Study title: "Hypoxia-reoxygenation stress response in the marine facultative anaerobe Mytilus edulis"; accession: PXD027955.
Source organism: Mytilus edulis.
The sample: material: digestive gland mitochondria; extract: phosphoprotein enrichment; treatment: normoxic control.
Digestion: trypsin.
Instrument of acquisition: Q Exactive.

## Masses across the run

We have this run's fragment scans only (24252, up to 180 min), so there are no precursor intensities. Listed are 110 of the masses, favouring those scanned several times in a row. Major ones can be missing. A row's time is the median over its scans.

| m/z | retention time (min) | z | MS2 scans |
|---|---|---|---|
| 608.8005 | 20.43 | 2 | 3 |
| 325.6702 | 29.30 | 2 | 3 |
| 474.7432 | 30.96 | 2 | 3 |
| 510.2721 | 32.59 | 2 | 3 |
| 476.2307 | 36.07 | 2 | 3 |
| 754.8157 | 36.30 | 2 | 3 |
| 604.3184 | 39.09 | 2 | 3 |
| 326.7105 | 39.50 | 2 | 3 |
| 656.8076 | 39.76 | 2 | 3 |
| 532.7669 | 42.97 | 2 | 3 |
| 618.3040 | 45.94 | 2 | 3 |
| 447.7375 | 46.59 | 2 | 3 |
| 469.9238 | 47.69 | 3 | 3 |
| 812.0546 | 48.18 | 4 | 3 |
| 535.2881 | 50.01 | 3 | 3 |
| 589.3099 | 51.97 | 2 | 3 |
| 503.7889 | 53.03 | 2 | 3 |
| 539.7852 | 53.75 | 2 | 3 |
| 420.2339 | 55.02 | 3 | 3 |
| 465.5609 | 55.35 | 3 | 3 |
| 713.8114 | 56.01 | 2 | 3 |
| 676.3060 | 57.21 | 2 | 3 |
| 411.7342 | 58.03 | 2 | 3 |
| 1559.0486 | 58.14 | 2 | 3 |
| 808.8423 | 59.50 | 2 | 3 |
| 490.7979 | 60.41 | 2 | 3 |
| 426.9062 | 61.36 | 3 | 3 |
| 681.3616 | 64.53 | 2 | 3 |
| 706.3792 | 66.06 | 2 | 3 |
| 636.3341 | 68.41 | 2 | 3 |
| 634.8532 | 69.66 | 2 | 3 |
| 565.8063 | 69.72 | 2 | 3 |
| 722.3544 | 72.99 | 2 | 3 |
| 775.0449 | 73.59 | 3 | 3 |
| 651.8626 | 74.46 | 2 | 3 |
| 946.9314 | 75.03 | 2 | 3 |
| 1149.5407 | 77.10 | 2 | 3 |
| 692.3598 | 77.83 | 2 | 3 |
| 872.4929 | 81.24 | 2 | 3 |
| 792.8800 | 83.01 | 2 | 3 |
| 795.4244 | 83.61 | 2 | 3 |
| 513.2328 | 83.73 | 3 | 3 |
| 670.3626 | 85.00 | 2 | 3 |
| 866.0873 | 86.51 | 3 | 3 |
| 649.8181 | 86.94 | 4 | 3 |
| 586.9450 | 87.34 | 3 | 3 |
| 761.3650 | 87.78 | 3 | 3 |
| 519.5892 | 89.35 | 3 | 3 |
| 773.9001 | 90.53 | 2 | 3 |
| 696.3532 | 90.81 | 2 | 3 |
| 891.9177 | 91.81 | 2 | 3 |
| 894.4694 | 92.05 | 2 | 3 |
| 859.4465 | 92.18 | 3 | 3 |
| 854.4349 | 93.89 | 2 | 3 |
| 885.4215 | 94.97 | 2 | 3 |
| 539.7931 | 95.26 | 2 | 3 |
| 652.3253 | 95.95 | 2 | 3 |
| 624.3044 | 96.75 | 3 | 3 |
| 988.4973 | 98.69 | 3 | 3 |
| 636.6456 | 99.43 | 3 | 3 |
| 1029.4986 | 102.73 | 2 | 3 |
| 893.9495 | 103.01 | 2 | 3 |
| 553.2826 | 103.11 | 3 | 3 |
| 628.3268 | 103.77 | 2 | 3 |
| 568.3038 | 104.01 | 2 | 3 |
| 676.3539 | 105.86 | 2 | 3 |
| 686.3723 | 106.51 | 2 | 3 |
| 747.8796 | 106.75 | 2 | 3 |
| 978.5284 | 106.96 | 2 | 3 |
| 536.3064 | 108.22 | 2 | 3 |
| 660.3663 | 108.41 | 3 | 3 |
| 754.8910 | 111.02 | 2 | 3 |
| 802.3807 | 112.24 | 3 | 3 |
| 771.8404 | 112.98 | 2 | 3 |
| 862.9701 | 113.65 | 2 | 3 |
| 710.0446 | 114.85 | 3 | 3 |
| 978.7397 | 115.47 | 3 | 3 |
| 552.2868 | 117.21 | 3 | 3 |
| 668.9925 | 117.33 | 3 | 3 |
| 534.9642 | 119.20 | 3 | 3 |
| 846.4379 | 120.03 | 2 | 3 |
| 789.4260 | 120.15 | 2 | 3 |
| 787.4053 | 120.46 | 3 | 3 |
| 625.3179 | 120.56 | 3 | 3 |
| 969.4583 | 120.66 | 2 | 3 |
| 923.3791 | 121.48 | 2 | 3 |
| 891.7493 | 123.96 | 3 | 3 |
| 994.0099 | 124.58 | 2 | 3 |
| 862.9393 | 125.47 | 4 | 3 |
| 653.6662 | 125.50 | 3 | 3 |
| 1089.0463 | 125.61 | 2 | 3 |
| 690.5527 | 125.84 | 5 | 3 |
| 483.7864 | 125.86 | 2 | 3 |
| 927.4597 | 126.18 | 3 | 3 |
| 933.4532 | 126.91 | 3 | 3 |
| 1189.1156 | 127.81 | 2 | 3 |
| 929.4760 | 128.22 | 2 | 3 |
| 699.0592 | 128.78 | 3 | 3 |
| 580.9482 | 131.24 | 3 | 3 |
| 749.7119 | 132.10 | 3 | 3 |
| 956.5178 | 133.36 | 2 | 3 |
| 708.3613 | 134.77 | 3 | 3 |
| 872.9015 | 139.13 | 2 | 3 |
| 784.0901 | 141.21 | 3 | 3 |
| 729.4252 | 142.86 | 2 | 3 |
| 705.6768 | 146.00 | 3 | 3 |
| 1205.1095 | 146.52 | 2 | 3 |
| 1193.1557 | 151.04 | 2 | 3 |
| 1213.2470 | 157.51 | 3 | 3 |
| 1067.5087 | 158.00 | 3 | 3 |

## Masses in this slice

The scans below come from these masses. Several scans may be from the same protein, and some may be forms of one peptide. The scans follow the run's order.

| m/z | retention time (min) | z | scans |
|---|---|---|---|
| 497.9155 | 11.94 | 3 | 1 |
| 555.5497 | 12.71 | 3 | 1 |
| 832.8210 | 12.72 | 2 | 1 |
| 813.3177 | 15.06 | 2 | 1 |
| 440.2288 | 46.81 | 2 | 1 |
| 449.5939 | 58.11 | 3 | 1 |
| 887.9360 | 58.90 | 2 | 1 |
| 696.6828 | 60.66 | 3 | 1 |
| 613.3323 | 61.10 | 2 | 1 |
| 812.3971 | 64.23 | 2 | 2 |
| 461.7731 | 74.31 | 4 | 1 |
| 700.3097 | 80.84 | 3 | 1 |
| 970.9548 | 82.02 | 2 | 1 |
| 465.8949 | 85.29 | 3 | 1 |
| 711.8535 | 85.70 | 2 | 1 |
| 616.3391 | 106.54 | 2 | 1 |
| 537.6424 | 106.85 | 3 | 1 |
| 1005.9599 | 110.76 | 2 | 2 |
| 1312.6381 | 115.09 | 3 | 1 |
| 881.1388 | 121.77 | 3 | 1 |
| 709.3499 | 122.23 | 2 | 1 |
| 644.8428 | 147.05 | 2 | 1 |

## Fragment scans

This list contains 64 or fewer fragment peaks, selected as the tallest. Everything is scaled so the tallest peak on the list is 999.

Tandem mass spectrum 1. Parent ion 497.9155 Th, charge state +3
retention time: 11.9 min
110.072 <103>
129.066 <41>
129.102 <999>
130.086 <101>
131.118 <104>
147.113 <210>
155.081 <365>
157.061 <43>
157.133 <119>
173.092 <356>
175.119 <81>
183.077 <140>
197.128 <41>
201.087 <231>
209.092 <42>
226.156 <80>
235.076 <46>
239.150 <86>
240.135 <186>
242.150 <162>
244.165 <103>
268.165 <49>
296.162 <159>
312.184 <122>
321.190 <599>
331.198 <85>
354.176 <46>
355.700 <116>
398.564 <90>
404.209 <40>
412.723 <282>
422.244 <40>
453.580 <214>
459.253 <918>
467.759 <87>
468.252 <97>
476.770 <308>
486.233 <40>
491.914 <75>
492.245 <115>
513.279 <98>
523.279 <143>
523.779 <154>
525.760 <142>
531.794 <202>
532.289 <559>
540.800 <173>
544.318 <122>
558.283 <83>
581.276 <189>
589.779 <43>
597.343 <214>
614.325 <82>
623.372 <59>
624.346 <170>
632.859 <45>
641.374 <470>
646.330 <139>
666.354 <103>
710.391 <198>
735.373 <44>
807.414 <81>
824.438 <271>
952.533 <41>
Proposed peptide: EALQKNS(ph)PGRSPK
Confidence: 99%
Source protein: Translocon-associated protein subunit alpha (MEDL_60177, A0A8S3V1R7)
Assigned peaks:
147.113 → y1+
244.165 → y2+
331.198 → y3+
544.318 → y5+
641.374 → y6+
321.190 → y6++
525.760 → y9++
646.330 → y11++
201.087 → b2+
581.276 → b10++
129.102 → y1-H2O+
130.086 → y1-NH3+
226.156 → y2-H2O+
624.346 → y6-NH3+
312.184 → y6-H2O++
710.391 → y7-H3PO4+
355.700 → y7-H3PO4++
824.438 → y8-H3PO4+
412.723 → y8-H3PO4++
952.533 → y9-H3PO4+
476.770 → y9-H3PO4++
540.800 → y10-H3PO4++
597.343 → y11-H3PO4++
632.859 → y12-H3PO4++
183.077 → b2-H2O+
296.162 → b3-H2O+
666.354 → b6-H2O+
532.289 → b10-H3PO4++
173.092 → a2+
491.914 → parent-H2O+++
492.245 → parent-NH3+++
155.081 → int(PG)
242.150 → int(LQ)

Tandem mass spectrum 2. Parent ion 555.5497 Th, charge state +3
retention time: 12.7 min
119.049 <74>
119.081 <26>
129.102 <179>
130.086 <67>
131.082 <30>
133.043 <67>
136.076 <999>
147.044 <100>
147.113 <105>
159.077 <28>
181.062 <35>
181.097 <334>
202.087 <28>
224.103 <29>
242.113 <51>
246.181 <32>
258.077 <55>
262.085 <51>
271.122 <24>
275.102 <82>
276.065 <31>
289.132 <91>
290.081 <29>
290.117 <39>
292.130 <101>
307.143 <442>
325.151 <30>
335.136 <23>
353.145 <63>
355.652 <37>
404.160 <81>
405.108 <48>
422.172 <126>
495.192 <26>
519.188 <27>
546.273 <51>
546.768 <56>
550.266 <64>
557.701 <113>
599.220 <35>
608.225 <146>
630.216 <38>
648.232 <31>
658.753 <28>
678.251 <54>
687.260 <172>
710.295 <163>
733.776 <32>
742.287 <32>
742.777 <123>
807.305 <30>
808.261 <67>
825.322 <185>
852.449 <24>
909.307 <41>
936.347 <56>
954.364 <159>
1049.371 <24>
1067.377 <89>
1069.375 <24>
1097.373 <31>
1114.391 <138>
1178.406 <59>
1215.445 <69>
Proposed peptide: YQGTTC(cam)EDC(cam)KDC(cam)K
Confidence: 99%
Source protein: Integrin beta (MEDL_31257, A0A8S3S6M3)
Assigned peaks:
147.113 → y1+
307.143 → y2+
422.172 → y3+
550.266 → y4+
710.295 → y5+
355.652 → y5++
825.322 → y6+
954.364 → y7+
1114.391 → y8+
557.701 → y8++
1215.445 → y9+
608.225 → y9++
658.753 → y10++
687.260 → y11++
292.130 → b2+
129.102 → y1-H2O+
130.086 → y1-NH3+
289.132 → y2-H2O+
290.117 → y2-NH3+
404.160 → y3-H2O+
807.305 → y6-H2O+
936.347 → y7-H2O+
599.220 → y9-H2O++
678.251 → y11-H2O++
742.287 → y12-H2O++
742.777 → y12-NH3++
275.102 → b2-NH3+
1097.373 → b9-H2O+
131.082 → int(GT-CO)
159.077 → int(GT)
262.085 → int(TC(cam))
276.065 → int(DC(cam))
290.081 → int(C(cam)E)
405.108 → int(C(cam)ED)
519.188 → int(DC(cam)KD)
133.043 → imm C(cam)
136.076 → imm Y

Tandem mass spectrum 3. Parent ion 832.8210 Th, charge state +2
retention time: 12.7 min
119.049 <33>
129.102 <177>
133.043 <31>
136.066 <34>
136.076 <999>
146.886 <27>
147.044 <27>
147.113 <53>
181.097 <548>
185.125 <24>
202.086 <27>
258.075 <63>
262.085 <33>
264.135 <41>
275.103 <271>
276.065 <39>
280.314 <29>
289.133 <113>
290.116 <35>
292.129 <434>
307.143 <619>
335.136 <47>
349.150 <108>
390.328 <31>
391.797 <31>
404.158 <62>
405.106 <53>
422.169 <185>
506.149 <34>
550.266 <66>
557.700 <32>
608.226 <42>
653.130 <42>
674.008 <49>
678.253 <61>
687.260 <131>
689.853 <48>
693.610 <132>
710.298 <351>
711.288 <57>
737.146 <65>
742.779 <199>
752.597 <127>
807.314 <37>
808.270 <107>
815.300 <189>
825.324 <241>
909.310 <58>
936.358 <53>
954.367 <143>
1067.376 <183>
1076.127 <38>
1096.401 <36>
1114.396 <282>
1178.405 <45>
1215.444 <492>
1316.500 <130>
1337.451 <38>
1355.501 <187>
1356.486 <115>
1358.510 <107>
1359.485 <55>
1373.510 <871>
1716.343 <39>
The same neutral mass as scan 2, at another charge and at about the same time. The peaks in common include scan 2's y5+, y6+, y7+, y8+, y8++, y9+, y9++ and y11++.
Proposed peptide: YQGTTC(cam)EDC(cam)KDC(cam)K
Confidence: 99%
Source protein: Integrin beta (MEDL_31257, A0A8S3S6M3)
Assigned peaks:
147.113 → y1+
307.143 → y2+
422.169 → y3+
550.266 → y4+
710.298 → y5+
825.324 → y6+
954.367 → y7+
1114.396 → y8+
557.700 → y8++
1215.444 → y9+
608.226 → y9++
1316.500 → y10+
1373.510 → y11+
687.260 → y11++
292.129 → b2+
349.150 → b3+
1358.510 → b11+
129.102 → y1-H2O+
289.133 → y2-H2O+
290.116 → y2-NH3+
404.158 → y3-H2O+
807.314 → y6-H2O+
936.358 → y7-H2O+
1355.501 → y11-H2O+
1356.486 → y11-NH3+
678.253 → y11-H2O++
742.779 → y12-NH3++
275.103 → b2-NH3+
264.135 → a2+
262.085 → int(TC(cam))
276.065 → int(DC(cam))
405.106 → int(C(cam)ED)
133.043 → imm C(cam)
136.076 → imm Y

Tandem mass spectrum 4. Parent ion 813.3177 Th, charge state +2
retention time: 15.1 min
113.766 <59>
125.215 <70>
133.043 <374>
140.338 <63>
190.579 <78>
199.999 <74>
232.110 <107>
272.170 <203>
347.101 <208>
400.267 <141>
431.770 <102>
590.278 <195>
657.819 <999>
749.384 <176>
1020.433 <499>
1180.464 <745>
Proposed peptide: GEC(cam)VC(cam)GNC(cam)EC(cam)KPR
Confidence: 90%
Source protein: Integrin beta (MEDL_31257, A0A8S3S6M3)
Assigned peaks:
272.170 → y2+
400.267 → y3+
1020.433 → y8+
1180.464 → y9+
347.101 → b3+
133.043 → imm C(cam)

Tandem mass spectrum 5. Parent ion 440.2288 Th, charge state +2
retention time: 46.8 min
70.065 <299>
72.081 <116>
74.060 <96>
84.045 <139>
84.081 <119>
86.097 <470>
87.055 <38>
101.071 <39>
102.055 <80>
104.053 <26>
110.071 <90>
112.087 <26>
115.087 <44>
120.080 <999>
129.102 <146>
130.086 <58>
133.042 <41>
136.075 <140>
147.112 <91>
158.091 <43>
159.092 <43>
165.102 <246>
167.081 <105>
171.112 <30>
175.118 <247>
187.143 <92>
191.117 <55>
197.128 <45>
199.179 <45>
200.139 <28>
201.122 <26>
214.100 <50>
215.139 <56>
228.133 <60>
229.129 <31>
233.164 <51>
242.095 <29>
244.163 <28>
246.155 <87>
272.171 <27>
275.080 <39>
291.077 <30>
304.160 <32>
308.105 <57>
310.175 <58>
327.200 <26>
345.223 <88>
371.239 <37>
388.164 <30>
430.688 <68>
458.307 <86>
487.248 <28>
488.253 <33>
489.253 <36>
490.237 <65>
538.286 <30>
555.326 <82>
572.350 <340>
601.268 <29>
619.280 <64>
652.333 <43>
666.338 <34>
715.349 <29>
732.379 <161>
Proposed peptide: FC(cam)NLVAR
Confidence: 99%
Source protein: SNX8 (MEDL_64575, A0A8S3V4B8)
Assigned peaks:
175.118 → y1+
246.155 → y2+
345.223 → y3+
458.307 → y4+
572.350 → y5+
732.379 → y6+
308.105 → b2+
158.091 → y1-NH3+
229.129 → y2-NH3+
555.326 → y5-NH3+
715.349 → y6-NH3+
171.112 → int(VA)
200.139 → int(NL-CO)
228.133 → int(NL)
275.080 → int(C(cam)N)
327.200 → int(NLV)
388.164 → int(C(cam)NL)
72.081 → imm V
86.097 → imm L/I
87.055 → imm N
112.087 → imm R-NH3
120.080 → imm F
133.042 → imm C(cam)

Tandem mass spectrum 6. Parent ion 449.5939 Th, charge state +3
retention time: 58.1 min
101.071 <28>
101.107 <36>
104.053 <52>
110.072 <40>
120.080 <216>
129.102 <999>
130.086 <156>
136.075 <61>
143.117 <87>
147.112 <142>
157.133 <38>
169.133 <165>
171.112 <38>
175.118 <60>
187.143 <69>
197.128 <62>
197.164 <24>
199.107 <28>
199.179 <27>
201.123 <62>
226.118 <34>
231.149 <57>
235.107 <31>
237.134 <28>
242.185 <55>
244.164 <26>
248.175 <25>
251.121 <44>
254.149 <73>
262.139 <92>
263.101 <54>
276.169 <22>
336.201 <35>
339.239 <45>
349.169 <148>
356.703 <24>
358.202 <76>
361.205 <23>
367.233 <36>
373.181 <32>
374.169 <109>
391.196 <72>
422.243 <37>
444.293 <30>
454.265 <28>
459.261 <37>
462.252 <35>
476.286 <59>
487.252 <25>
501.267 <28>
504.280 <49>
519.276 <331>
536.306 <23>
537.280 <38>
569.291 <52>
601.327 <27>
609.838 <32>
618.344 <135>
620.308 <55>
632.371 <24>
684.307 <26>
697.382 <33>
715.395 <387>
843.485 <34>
Proposed peptide: KFDIKPVGLSDK
Confidence: 99%
Source protein: Integrin beta (MEDL_31257, A0A8S3S6M3)
Assigned peaks:
147.112 → y1+
262.139 → y2+
349.169 → y3+
462.252 → y4+
519.276 → y5+
618.344 → y6+
715.395 → y7+
358.202 → y7++
843.485 → y8+
536.306 → y10++
609.838 → y11++
276.169 → b2+
391.196 → b3+
504.280 → b4+
632.371 → b5+
129.102 → y1-H2O+
130.086 → y1-NH3+
501.267 → y5-H2O+
697.382 → y7-H2O+
373.181 → b3-H2O+
374.169 → b3-NH3+
487.252 → b4-NH3+
356.703 → b6-NH3++
101.107 → a1+
248.175 → a2+
476.286 → a4+
143.117 → int(GL-CO)
169.133 → int(PV-CO)
171.112 → int(GL)
197.128 → int(PV)
201.123 → int(LS)
235.107 → int(FD-CO)
242.185 → int(IK)
254.149 → int(PVG)
263.101 → int(FD)
339.239 → int(IKP)
367.233 → int(PVGL)
454.265 → int(DIKP)
569.291 → int(PVGLSD)
120.080 → imm F

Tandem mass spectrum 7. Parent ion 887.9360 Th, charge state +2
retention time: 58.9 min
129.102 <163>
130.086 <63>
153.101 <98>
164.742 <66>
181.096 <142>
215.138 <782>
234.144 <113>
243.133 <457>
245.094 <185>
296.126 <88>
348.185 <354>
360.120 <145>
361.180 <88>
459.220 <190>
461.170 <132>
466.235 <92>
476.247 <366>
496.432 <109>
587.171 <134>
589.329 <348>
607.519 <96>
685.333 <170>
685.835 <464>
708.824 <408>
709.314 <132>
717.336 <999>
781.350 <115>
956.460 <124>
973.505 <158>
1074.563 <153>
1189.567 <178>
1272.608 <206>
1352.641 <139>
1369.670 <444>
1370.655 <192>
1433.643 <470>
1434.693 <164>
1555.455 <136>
Proposed peptide: ELVPM(ox)DTQQQIQNSK
Confidence: 99%
Source protein: SNX8 (MEDL_64575, A0A8S3V4B8)
Assigned peaks:
234.144 → y2+
348.185 → y3+
476.247 → y4+
589.329 → y5+
973.505 → y8+
1074.563 → y9+
1189.567 → y10+
1433.643 → y12+
717.336 → y12++
243.133 → b2+
129.102 → y1-H2O+
130.086 → y1-NH3+
459.220 → y4-NH3+
1272.608 → y11-CH4SO+
1369.670 → y12-CH4SO+
685.333 → y12-CH4SO++
708.824 → y12-NH3++
215.138 → a2+
245.094 → int(PM(ox))
360.120 → int(PM(ox)D)
461.170 → int(PM(ox)DT)

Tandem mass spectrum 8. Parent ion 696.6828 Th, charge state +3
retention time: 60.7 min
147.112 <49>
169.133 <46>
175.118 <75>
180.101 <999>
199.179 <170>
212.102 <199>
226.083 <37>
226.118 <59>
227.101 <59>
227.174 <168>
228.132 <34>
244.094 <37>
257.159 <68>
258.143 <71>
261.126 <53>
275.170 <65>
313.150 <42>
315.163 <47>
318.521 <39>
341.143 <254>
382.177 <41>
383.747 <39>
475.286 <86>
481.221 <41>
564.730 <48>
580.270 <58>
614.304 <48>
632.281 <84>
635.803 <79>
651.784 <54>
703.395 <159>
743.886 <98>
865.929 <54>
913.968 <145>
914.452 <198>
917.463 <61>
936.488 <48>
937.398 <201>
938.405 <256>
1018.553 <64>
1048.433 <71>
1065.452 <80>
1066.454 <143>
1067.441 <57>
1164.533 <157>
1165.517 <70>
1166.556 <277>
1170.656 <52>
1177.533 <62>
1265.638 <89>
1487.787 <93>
Proposed peptide: LM(ox)PNEPENKTDVVESLQK selected as M+1
Confidence: 75%
Next best: LM(ox)PN(deam)EPENKTDVVESLQK - 15%
Deamidation and a 13C precursor both add about 1 Da.
Source protein: TMOD (MEDL_14474, A0A8S3QS36)
Assigned peaks under the best match:
147.112 → y1+
275.170 → y2+
475.286 → y4+
703.395 → y6+
1018.553 → y9+
743.886 → y13++
913.968 → y16++
261.126 → b2+
257.159 → y2-H2O+
258.143 → y2-NH3+

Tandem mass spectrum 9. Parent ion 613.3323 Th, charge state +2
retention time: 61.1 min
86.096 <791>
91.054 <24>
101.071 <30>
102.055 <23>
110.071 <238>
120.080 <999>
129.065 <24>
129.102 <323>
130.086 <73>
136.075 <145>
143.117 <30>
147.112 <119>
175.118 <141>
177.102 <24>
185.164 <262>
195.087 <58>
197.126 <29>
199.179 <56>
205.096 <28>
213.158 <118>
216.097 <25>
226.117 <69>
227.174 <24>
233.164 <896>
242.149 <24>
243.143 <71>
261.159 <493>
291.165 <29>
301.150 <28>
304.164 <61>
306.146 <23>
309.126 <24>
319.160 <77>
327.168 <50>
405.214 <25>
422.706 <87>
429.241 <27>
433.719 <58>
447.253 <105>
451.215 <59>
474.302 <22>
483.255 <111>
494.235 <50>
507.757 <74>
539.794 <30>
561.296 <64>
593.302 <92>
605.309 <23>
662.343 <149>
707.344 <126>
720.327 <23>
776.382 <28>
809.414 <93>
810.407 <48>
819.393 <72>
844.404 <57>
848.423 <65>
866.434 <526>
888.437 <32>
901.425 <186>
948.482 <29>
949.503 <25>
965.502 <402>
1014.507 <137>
Proposed peptide: FLVGFTNKGDK
Confidence: 99%
Source protein: Translocon-associated protein subunit alpha (MEDL_60177, A0A8S3V1R7)
Assigned peaks:
147.112 → y1+
319.160 → y3+
447.253 → y4+
561.296 → y5+
662.343 → y6+
809.414 → y7+
405.214 → y7++
866.434 → y8+
433.719 → y8++
965.502 → y9+
483.255 → y9++
539.794 → y10++
261.159 → b2+
129.102 → y1-H2O+
130.086 → y1-NH3+
301.150 → y3-H2O+
429.241 → y4-H2O+
848.423 → y8-H2O+
948.482 → y9-NH3+
233.164 → a2+
177.102 → int(GF-CO)
185.164 → int(LV-CO)
205.096 → int(GF)
213.158 → int(LV)
216.097 → int(TN)
243.143 → int(NK)
304.164 → int(VGF)
306.146 → int(GFT)
86.096 → imm L/I
120.080 → imm F

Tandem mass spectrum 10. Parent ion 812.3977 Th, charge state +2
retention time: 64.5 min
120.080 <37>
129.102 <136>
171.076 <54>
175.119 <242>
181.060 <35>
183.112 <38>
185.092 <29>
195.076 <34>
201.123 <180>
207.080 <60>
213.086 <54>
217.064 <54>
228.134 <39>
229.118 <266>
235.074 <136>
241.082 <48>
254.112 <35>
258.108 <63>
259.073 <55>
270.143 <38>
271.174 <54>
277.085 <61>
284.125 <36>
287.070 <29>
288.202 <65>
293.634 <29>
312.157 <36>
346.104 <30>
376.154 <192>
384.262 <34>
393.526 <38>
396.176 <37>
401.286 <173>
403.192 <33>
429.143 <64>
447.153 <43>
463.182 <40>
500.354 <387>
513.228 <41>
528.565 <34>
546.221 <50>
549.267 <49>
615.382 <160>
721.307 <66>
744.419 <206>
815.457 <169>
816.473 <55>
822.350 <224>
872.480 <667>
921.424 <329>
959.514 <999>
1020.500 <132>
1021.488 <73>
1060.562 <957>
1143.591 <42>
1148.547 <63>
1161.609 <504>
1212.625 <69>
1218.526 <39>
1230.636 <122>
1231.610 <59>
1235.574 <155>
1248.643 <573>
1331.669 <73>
Proposed peptide: VEM(ox)STTSGAEDVIIR
Confidence: 99%
Source protein: Integrin beta (MEDL_31257, A0A8S3S6M3)
Assigned peaks:
175.119 → y1+
288.202 → y2+
401.286 → y3+
500.354 → y4+
615.382 → y5+
744.419 → y6+
815.457 → y7+
872.480 → y8+
959.514 → y9+
1060.562 → y10+
1161.609 → y11+
1248.643 → y12+
229.118 → b2+
376.154 → b3+
463.182 → b4+
271.174 → y2-NH3+
384.262 → y3-NH3+
1143.591 → y11-H2O+
1230.636 → y12-H2O+
1231.610 → y12-NH3+
1331.669 → y13-CH4SO+
312.157 → b3-CH4SO+
546.221 → b5-H2O+
201.123 → a2+
207.080 → int(M(ox)S-CO)
217.064 → int(M(ox)S-H2O)
235.074 → int(M(ox)S)
258.108 → int(GAE)
259.073 → int(EM(ox)-H2O)
277.085 → int(EM(ox))

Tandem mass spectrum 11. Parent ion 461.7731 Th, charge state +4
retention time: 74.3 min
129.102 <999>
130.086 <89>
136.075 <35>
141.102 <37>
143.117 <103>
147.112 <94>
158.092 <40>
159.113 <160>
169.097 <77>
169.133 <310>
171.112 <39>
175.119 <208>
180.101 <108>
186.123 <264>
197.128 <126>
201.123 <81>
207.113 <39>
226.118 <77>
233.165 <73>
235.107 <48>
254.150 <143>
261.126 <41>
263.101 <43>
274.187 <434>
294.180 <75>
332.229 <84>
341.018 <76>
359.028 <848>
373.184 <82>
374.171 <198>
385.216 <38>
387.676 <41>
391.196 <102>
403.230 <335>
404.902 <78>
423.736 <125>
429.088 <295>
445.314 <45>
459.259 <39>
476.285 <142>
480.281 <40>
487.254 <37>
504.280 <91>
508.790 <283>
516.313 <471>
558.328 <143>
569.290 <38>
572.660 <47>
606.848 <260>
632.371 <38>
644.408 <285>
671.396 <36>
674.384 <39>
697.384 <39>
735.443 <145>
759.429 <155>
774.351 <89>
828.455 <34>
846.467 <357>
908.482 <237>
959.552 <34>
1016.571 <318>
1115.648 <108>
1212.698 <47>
Relative to scan 6, this peptide measures about 497.30 Da heavier. Recurring here: that scan's b3+, b4+ and b5+. Shifted by that mass: scan 6's y1+ to 644.408 (y5+ here), y2+ to 759.429 (y6+ here), y3+ to 846.467 (y7+ here), y4+ to 959.552 (y8+ here), y5+ to 1016.571 (y9+ here).
Proposed peptide: KFDIKPVGLSDKLEVR
Confidence: 99%
Source protein: Integrin beta (MEDL_31257, A0A8S3S6M3)
Assigned peaks:
175.119 → y1+
274.187 → y2+
403.230 → y3+
516.313 → y4+
644.408 → y5+
759.429 → y6+
846.467 → y7+
423.736 → y7++
959.552 → y8+
480.281 → y8++
1016.571 → y9+
508.790 → y9++
1115.648 → y10+
558.328 → y10++
1212.698 → y11+
606.848 → y11++
404.902 → y11+++
572.660 → y15+++
391.196 → b3+
504.280 → b4+
632.371 → b5+
158.092 → y1-NH3+
385.216 → y3-H2O+
828.455 → y7-H2O+
373.184 → b3-H2O+
374.171 → b3-NH3+
487.254 → b4-NH3+
476.285 → a4+
143.117 → int(GL-CO)
169.133 → int(PV-CO)
171.112 → int(GL)
197.128 → int(PV)
201.123 → int(LS)
235.107 → int(FD-CO)
254.150 → int(PVG)
263.101 → int(FD)
569.290 → int(PVGLSD)

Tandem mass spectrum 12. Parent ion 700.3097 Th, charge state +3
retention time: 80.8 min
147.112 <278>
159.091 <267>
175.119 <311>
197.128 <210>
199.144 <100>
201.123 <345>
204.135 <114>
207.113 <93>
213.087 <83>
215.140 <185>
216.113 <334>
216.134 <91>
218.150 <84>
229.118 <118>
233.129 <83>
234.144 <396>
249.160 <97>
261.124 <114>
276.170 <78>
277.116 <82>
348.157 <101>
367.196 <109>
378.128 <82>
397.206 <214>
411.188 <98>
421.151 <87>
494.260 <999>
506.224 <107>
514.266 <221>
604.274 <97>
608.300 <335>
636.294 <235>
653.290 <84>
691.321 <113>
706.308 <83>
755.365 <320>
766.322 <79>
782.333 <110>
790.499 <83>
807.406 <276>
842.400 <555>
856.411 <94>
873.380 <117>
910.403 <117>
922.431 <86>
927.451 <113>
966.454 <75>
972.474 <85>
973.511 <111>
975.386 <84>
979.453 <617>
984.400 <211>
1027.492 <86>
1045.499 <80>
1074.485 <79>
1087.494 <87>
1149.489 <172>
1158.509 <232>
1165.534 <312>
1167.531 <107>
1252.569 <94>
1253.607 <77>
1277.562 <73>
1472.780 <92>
Proposed peptide: FKDDFESDSGQSFNPYSK selected as M+1
Confidence: 99%
Source protein: Uncharacterized protein (MEDL_62037, A0A8S3UXP8)
Assigned peaks:
147.112 → y1+
234.144 → y2+
397.206 → y3+
494.260 → y4+
608.300 → y5+
755.365 → y6+
842.400 → y7+
1027.492 → y9+
276.170 → b2+
506.224 → b4+
653.290 → b5+
782.333 → b6+
984.400 → b8+
216.134 → y2-H2O+
348.157 → int(PYS)
378.128 → int(DDF)

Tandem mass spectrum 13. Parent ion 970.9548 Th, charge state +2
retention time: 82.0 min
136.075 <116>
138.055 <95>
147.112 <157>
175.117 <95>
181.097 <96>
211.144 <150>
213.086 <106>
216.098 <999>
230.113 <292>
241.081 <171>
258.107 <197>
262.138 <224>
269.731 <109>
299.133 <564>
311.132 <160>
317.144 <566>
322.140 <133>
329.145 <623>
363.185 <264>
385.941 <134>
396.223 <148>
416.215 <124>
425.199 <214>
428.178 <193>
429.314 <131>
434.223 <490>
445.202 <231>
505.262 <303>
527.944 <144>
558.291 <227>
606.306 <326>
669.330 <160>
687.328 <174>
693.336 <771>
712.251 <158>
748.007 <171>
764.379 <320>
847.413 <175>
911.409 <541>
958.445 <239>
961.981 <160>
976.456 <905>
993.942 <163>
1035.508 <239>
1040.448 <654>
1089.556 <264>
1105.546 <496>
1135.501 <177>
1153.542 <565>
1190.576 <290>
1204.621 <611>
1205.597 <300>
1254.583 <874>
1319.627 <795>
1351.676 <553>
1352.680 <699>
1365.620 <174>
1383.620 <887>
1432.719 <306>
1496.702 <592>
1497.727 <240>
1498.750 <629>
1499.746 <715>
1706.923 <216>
Proposed peptide: TNTQLETLEM(ox)ASTAATDK
Confidence: 99%
Source protein: TMOD (MEDL_14474, A0A8S3QS36)
Assigned peaks:
147.112 → y1+
262.138 → y2+
363.185 → y3+
434.223 → y4+
505.262 → y5+
606.306 → y6+
693.336 → y7+
764.379 → y8+
911.409 → y9+
1040.448 → y10+
1153.542 → y11+
1254.583 → y12+
1383.620 → y13+
1496.702 → y14+
216.098 → b2+
317.144 → b3+
445.202 → b4+
558.291 → b5+
687.328 → b6+
416.215 → y4-H2O+
847.413 → y9-CH4SO+
976.456 → y10-CH4SO+
1319.627 → y13-CH4SO+
1365.620 → y13-H2O+
1432.719 → y14-CH4SO+
299.133 → b3-H2O+
428.178 → b4-NH3+
230.113 → int(TQ)

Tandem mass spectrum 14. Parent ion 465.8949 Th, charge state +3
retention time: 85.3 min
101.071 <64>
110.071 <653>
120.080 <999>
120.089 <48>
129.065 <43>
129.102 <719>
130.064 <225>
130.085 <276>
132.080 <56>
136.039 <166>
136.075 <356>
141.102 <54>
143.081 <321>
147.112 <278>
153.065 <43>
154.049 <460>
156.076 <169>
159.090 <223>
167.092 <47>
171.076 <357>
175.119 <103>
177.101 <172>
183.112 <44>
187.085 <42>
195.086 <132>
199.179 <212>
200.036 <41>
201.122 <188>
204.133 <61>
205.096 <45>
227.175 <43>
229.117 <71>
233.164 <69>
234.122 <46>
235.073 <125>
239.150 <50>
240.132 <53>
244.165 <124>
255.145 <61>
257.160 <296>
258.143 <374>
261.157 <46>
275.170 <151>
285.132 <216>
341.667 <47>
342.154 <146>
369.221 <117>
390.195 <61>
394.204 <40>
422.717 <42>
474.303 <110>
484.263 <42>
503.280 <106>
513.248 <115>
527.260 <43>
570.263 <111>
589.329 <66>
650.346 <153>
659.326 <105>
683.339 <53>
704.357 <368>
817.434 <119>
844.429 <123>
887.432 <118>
Proposed peptide: SM(ox)GFIGHFLDQK
Confidence: 99%
Source protein: ATP citrate synthase (MEDL_46335, A0A8S3TIU1)
Assigned peaks:
147.112 → y1+
275.170 → y2+
390.195 → y3+
503.280 → y4+
650.346 → y5+
394.204 → y6++
844.429 → y7+
422.717 → y7++
235.073 → b2+
129.102 → y1-H2O+
130.085 → y1-NH3+
257.160 → y2-H2O+
258.143 → y2-NH3+
187.085 → y3-NH3++
171.076 → b2-CH4SO+
342.154 → int(GHF)
101.071 → imm Q
110.071 → imm H
120.080 → imm F

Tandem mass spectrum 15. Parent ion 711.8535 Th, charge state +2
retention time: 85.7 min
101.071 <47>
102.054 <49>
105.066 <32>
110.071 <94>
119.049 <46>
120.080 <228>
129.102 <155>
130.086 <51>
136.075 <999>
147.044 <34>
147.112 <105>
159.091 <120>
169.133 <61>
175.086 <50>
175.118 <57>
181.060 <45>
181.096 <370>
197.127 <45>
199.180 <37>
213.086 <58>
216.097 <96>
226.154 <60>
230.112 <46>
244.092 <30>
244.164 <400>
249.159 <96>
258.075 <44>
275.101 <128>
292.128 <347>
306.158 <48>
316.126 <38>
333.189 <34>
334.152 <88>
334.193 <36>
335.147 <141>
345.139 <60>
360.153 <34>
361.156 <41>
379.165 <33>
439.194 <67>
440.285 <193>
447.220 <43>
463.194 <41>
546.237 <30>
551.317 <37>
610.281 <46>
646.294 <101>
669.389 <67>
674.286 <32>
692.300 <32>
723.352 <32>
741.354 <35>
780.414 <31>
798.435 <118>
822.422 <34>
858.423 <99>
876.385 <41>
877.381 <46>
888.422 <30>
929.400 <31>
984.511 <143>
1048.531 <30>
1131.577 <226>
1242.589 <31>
Proposed peptide: YQFWETQPVPK
Confidence: 99%
Source protein: Glycylpeptide N-tetradecanoyltransferase (MEDL_43, A0A8S3PP09)
Assigned peaks:
147.112 → y1+
244.164 → y2+
440.285 → y4+
669.389 → y6+
798.435 → y7+
984.511 → y8+
1131.577 → y9+
292.128 → b2+
439.194 → b3+
129.102 → y1-H2O+
130.086 → y1-NH3+
226.154 → y2-H2O+
551.317 → y5-NH3+
780.414 → y7-H2O+
275.101 → b2-NH3+
169.133 → int(PV-CO)
197.127 → int(PV)
230.112 → int(TQ)
306.158 → int(FW-CO)
316.126 → int(WE)
334.152 → int(FW)
463.194 → int(FWE)
101.071 → imm Q
102.054 → imm E
120.080 → imm F
136.075 → imm Y
159.091 → imm W

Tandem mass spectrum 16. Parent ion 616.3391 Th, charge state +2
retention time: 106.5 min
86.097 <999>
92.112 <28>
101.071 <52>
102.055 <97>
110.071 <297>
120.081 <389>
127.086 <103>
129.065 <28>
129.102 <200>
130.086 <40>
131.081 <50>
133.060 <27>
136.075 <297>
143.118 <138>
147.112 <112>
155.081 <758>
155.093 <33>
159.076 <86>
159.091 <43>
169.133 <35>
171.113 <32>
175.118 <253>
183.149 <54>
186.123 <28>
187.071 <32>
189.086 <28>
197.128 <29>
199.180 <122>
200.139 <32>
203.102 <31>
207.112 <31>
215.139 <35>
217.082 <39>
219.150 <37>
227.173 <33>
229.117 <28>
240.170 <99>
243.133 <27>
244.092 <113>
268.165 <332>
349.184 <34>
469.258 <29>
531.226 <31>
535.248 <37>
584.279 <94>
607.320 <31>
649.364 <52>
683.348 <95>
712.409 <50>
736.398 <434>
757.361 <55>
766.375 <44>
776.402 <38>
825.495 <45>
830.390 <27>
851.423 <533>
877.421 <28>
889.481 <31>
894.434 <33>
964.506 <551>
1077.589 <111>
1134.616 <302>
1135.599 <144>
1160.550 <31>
Proposed peptide: PGIIDSFVVER
Confidence: 99%
Source protein: Glycylpeptide N-tetradecanoyltransferase (MEDL_43, A0A8S3PP09)
Assigned peaks:
175.118 → y1+
649.364 → y5+
736.398 → y6+
851.423 → y7+
964.506 → y8+
1077.589 → y9+
1134.616 → y10+
155.081 → b2+
268.165 → b3+
127.086 → a2+
240.170 → a3+
143.118 → int(GI-CO)
171.113 → int(GI)
199.180 → int(II-CO)
227.173 → int(II)
229.117 → int(ID)
86.097 → imm L/I
102.055 → imm E
120.081 → imm F

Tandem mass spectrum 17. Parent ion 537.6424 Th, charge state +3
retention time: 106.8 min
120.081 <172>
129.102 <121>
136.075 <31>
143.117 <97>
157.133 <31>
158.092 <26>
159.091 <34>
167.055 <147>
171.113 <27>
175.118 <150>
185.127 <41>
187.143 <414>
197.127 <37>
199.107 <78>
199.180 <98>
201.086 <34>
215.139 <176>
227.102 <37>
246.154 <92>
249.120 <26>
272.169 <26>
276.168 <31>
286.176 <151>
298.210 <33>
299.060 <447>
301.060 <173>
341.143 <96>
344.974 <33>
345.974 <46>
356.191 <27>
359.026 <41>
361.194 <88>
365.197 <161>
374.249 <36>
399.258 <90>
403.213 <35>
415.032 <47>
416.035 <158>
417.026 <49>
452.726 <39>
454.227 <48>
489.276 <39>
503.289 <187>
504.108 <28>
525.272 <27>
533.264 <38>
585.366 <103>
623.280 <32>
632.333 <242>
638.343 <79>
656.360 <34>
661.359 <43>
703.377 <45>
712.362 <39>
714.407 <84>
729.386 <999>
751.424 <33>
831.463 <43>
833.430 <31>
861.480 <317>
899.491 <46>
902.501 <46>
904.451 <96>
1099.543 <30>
Proposed peptide: TIAIIAEGIPENLTR
Confidence: 99%
Source protein: ATP citrate synthase (MEDL_46335, A0A8S3TIU1)
Assigned peaks:
175.118 → y1+
276.168 → y2+
503.289 → y4+
632.333 → y5+
729.386 → y6+
365.197 → y6++
899.491 → y8+
215.139 → b2+
286.176 → b3+
399.258 → b4+
158.092 → y1-NH3+
712.362 → y6-NH3+
356.191 → y6-H2O++
197.127 → b2-H2O+
187.143 → a2+
143.117 → int(GI-CO)
157.133 → int(IA-CO)
171.113 → int(GI)
185.127 → int(IA)
199.107 → int(PE-CO)
201.086 → int(AE)
227.102 → int(PE)
298.210 → int(IAI)
341.143 → int(PEN)
454.227 → int(IPEN)

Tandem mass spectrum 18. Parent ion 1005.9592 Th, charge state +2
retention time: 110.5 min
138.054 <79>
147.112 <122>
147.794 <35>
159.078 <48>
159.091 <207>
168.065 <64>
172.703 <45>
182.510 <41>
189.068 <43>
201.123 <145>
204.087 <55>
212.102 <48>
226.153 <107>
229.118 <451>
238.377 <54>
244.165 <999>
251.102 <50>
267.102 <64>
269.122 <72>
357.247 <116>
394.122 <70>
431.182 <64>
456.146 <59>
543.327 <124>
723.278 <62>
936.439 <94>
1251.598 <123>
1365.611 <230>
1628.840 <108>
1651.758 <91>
Proposed peptide: VEMGTQNSDIDYDWIPK
Confidence: 99%
Source protein: Translocon-associated protein subunit alpha (MEDL_60177, A0A8S3V1R7)
Assigned peaks:
147.112 → y1+
244.165 → y2+
357.247 → y3+
543.327 → y4+
936.439 → y7+
1251.598 → y10+
1365.611 → y11+
1651.758 → y14+
229.118 → b2+
226.153 → y2-H2O+
201.123 → a2+
189.068 → int(MG)
394.122 → int(DYD)
159.091 → imm W

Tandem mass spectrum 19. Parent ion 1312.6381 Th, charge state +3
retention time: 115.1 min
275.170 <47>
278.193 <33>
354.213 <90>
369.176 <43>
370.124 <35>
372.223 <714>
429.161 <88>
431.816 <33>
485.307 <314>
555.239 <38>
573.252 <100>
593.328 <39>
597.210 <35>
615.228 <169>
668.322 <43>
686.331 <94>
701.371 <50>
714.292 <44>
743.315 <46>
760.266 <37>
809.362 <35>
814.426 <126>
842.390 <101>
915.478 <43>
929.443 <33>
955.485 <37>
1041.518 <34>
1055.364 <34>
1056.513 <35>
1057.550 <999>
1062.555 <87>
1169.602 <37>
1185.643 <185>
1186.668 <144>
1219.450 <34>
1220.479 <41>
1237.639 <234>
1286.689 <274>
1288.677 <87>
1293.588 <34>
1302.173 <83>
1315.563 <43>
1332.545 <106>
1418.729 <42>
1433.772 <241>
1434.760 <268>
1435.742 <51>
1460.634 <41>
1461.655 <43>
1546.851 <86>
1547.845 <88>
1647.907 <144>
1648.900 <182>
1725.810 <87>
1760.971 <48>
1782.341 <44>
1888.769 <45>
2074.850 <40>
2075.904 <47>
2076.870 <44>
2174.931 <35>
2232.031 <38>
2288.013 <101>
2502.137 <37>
Proposed peptide: GEGEEEEETTQLKPSEDADVITLFTKPTGTTDLPAGK selected as M+2
Confidence: 90%
Source protein: Translocon-associated protein subunit alpha (MEDL_60177, A0A8S3V1R7)
Assigned peaks:
275.170 → y3+
372.223 → y4+
485.307 → y5+
701.371 → y7+
1057.550 → y11+
1185.643 → y12+
593.328 → y12++
1286.689 → y13+
1433.772 → y14+
1546.851 → y15+
1647.907 → y16+
1760.971 → y17+
1237.639 → y24++
760.266 → b7+
1219.450 → b11+
1332.545 → b12+
1460.634 → b13+
1888.769 → b17+
2074.850 → b19+
354.213 → y4-H2O+
429.161 → int(PSED)
573.252 → int(PTGTTD)
615.228 → int(PSEDAD)
1547.845 → y15+ iso1
1648.900 → y16+ iso1

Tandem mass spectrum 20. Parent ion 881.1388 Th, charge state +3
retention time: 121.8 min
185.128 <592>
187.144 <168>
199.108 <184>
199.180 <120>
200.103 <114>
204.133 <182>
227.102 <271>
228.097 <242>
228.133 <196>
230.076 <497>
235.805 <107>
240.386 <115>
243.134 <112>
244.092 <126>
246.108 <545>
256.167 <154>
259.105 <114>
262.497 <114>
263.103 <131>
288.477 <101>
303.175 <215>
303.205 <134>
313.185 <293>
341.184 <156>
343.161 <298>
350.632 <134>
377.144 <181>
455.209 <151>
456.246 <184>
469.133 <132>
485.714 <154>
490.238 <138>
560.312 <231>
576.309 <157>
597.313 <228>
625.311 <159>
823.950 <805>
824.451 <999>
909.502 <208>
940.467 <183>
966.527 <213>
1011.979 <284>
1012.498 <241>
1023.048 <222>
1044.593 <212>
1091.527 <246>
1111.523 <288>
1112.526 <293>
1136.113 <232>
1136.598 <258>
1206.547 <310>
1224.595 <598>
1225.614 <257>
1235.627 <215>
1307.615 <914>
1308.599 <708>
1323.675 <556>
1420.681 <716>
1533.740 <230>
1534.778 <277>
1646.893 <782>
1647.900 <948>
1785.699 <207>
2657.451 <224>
Proposed peptide: ALADPELDGLPLLVLGNHQDKEGAR
Confidence: 99%
Source protein: ADP-ribosylation factor-like protein 15 (MEDL_36921, A0A8S3SQF6)
Assigned peaks:
303.175 → y3+
560.312 → y5+
940.467 → y8+
1111.523 → y10+
1224.595 → y11+
1323.675 → y12+
1646.893 → y15+
823.950 → y15++
966.527 → y18++
1023.048 → y19++
1136.113 → y21++
185.128 → b2+
256.167 → b3+
1225.614 → b24-NH3++
824.451 → y15++ iso1
1112.526 → y10+ iso1
1647.900 → y15+ iso1

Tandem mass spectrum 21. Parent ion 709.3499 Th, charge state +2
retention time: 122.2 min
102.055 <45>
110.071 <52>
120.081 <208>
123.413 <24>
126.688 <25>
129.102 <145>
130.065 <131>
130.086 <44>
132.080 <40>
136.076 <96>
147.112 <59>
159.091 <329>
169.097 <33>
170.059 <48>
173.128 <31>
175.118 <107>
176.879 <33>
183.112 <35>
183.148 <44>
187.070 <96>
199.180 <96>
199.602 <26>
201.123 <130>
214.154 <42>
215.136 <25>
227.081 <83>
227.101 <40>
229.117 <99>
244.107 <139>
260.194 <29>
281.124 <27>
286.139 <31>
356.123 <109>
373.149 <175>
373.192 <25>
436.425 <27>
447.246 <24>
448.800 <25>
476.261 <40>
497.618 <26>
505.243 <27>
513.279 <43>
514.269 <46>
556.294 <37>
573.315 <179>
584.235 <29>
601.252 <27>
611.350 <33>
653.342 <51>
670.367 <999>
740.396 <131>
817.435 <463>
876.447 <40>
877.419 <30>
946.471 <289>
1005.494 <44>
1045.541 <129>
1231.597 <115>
Proposed peptide: WGEVEFPPPFGR
Confidence: 99%
Source protein: ATP citrate synthase (MEDL_46335, A0A8S3TIU1)
Assigned peaks:
175.118 → y1+
476.261 → y4+
573.315 → y5+
670.367 → y6+
817.435 → y7+
946.471 → y8+
1045.541 → y9+
1231.597 → y11+
244.107 → b2+
373.149 → b3+
601.252 → b5+
556.294 → y5-NH3+
653.342 → y6-NH3+
514.269 → y9-H2O++
187.070 → int(GE)
201.123 → int(EV-CO)
229.117 → int(EV)
286.139 → int(GEV)
102.055 → imm E
120.081 → imm F
159.091 → imm W

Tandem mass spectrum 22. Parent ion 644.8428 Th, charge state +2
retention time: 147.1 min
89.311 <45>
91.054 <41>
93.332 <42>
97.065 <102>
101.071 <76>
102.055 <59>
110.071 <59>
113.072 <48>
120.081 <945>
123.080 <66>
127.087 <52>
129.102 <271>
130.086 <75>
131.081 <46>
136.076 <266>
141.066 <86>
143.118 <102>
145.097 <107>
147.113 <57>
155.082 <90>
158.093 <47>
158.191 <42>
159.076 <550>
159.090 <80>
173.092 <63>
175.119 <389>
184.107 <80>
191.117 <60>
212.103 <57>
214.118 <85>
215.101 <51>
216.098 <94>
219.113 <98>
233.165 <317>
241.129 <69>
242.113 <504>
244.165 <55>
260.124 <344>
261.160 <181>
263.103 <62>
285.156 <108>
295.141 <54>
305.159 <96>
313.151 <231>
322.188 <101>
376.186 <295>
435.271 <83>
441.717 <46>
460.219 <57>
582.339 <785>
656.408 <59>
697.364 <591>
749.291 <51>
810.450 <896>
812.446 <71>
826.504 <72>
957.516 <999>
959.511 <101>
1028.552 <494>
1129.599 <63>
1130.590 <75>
Proposed peptide: TGTAFLDFLFR selected as M+1
Confidence: 99%
Source protein: Tyrosine-protein phosphatase non-receptor type 9 (MEDL_13964, A0A8S3QRH1)
Assigned peaks:
175.119 → y1+
322.188 → y2+
435.271 → y3+
582.339 → y4+
697.364 → y5+
810.450 → y6+
957.516 → y7+
1028.552 → y8+
1129.599 → y9+
159.076 → b2+
260.124 → b3+
158.093 → y1-NH3+
305.159 → y2-NH3+
141.066 → b2-H2O+
242.113 → b3-H2O+
313.151 → b4-H2O+
460.219 → b5-H2O+
131.081 → a2+
145.097 → int(TA-CO)
155.082 → int(TA-H2O)
173.092 → int(TA)
191.117 → int(AF-CO)
219.113 → int(AF)
233.165 → int(FL-CO)
261.160 → int(FL)
263.103 → int(DF)
376.186 → int(FLD)
120.081 → imm F

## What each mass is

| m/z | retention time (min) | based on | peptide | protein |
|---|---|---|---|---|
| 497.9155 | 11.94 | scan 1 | EALQKNS(ph)PGRSPK | Translocon-associated protein subunit alpha (A0A8S3V1R7) |
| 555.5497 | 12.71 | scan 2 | YQGTTC(cam)EDC(cam)KDC(cam)K | Integrin beta (A0A8S3S6M3) |
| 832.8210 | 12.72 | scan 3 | YQGTTC(cam)EDC(cam)KDC(cam)K | Integrin beta (A0A8S3S6M3) |
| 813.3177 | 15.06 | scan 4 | GEC(cam)VC(cam)GNC(cam)EC(cam)KPR | Integrin beta (A0A8S3S6M3) |
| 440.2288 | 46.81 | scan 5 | FC(cam)NLVAR | SNX8 (A0A8S3V4B8) |
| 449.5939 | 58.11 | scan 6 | KFDIKPVGLSDK | Integrin beta (A0A8S3S6M3) |
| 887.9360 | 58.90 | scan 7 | ELVPM(ox)DTQQQIQNSK | SNX8 (A0A8S3V4B8) |
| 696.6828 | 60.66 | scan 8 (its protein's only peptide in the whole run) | LM(ox)PNEPENKTDVVESLQK selected as M+1 (uncertain) | TMOD (A0A8S3QS36) (rests on one peptide) |
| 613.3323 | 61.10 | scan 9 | FLVGFTNKGDK | Translocon-associated protein subunit alpha (A0A8S3V1R7) |
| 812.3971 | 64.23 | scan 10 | VEM(ox)STTSGAEDVIIR | Integrin beta (A0A8S3S6M3) |
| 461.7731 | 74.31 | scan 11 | KFDIKPVGLSDKLEVR | Integrin beta (A0A8S3S6M3) |
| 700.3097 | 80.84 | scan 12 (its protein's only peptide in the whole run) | FKDDFESDSGQSFNPYSK selected as M+1 | Uncharacterized protein (A0A8S3UXP8) (rests on one peptide) |
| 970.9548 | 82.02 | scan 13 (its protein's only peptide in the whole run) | TNTQLETLEM(ox)ASTAATDK | TMOD (A0A8S3QS36) (rests on one peptide) |
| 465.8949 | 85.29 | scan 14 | SM(ox)GFIGHFLDQK | ATP citrate synthase (A0A8S3TIU1) |
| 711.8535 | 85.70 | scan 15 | YQFWETQPVPK | Glycylpeptide N-tetradecanoyltransferase (A0A8S3PP09) |
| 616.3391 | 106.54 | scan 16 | PGIIDSFVVER | Glycylpeptide N-tetradecanoyltransferase (A0A8S3PP09) |
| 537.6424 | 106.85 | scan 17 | TIAIIAEGIPENLTR | ATP citrate synthase (A0A8S3TIU1) |
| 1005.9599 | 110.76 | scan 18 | VEMGTQNSDIDYDWIPK | Translocon-associated protein subunit alpha (A0A8S3V1R7) |
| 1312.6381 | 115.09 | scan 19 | GEGEEEEETTQLKPSEDADVITLFTKPTGTTDLPAGK selected as M+2 | Translocon-associated protein subunit alpha (A0A8S3V1R7) |
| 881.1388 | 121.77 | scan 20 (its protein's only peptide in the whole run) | ALADPELDGLPLLVLGNHQDKEGAR | ADP-ribosylation factor-like protein 15 (A0A8S3SQF6) (rests on one peptide) |
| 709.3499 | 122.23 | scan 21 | WGEVEFPPPFGR | ATP citrate synthase (A0A8S3TIU1) |
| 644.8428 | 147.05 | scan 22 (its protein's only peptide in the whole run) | TGTAFLDFLFR selected as M+1 | Tyrosine-protein phosphatase non-receptor type 9 (A0A8S3QRH1) (rests on one peptide) |

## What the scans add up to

- Scans 1, 9, 18 and 19: 4 peptides of Translocon-associated protein subunit alpha (MEDL_60177, A0A8S3V1R7). These scans cover residues 49-85, 89-99 and 230-259 of its 276 residues.
- Scans 2, 3, 4, 6, 10 and 11: 5 peptides of Integrin beta (MEDL_31257, A0A8S3S6M3). These scans cover residues 116-130, 178-193, 268-280 and 371-383 of its 536 residues.
- Scans 5 and 7: 2 peptides of SNX8 (MEDL_64575, A0A8S3V4B8). These scans cover residues 33-39 and 86-100 of its 314 residues.
- Scans 8 and 13: 2 peptides of TMOD (MEDL_14474, A0A8S3QS36). These scans cover residues 140-157 and 190-207 of its 316 residues.
- Scans 14, 17 and 21: 3 peptides of ATP citrate synthase (MEDL_46335, A0A8S3TIU1). These scans cover residues 319-330, 669-683 and 1118-1129 of its 1161 residues.
- Scans 15 and 16: 2 peptides of Glycylpeptide N-tetradecanoyltransferase (MEDL_43, A0A8S3PP09). These scans cover residues 172-182 and 438-448 of its 554 residues.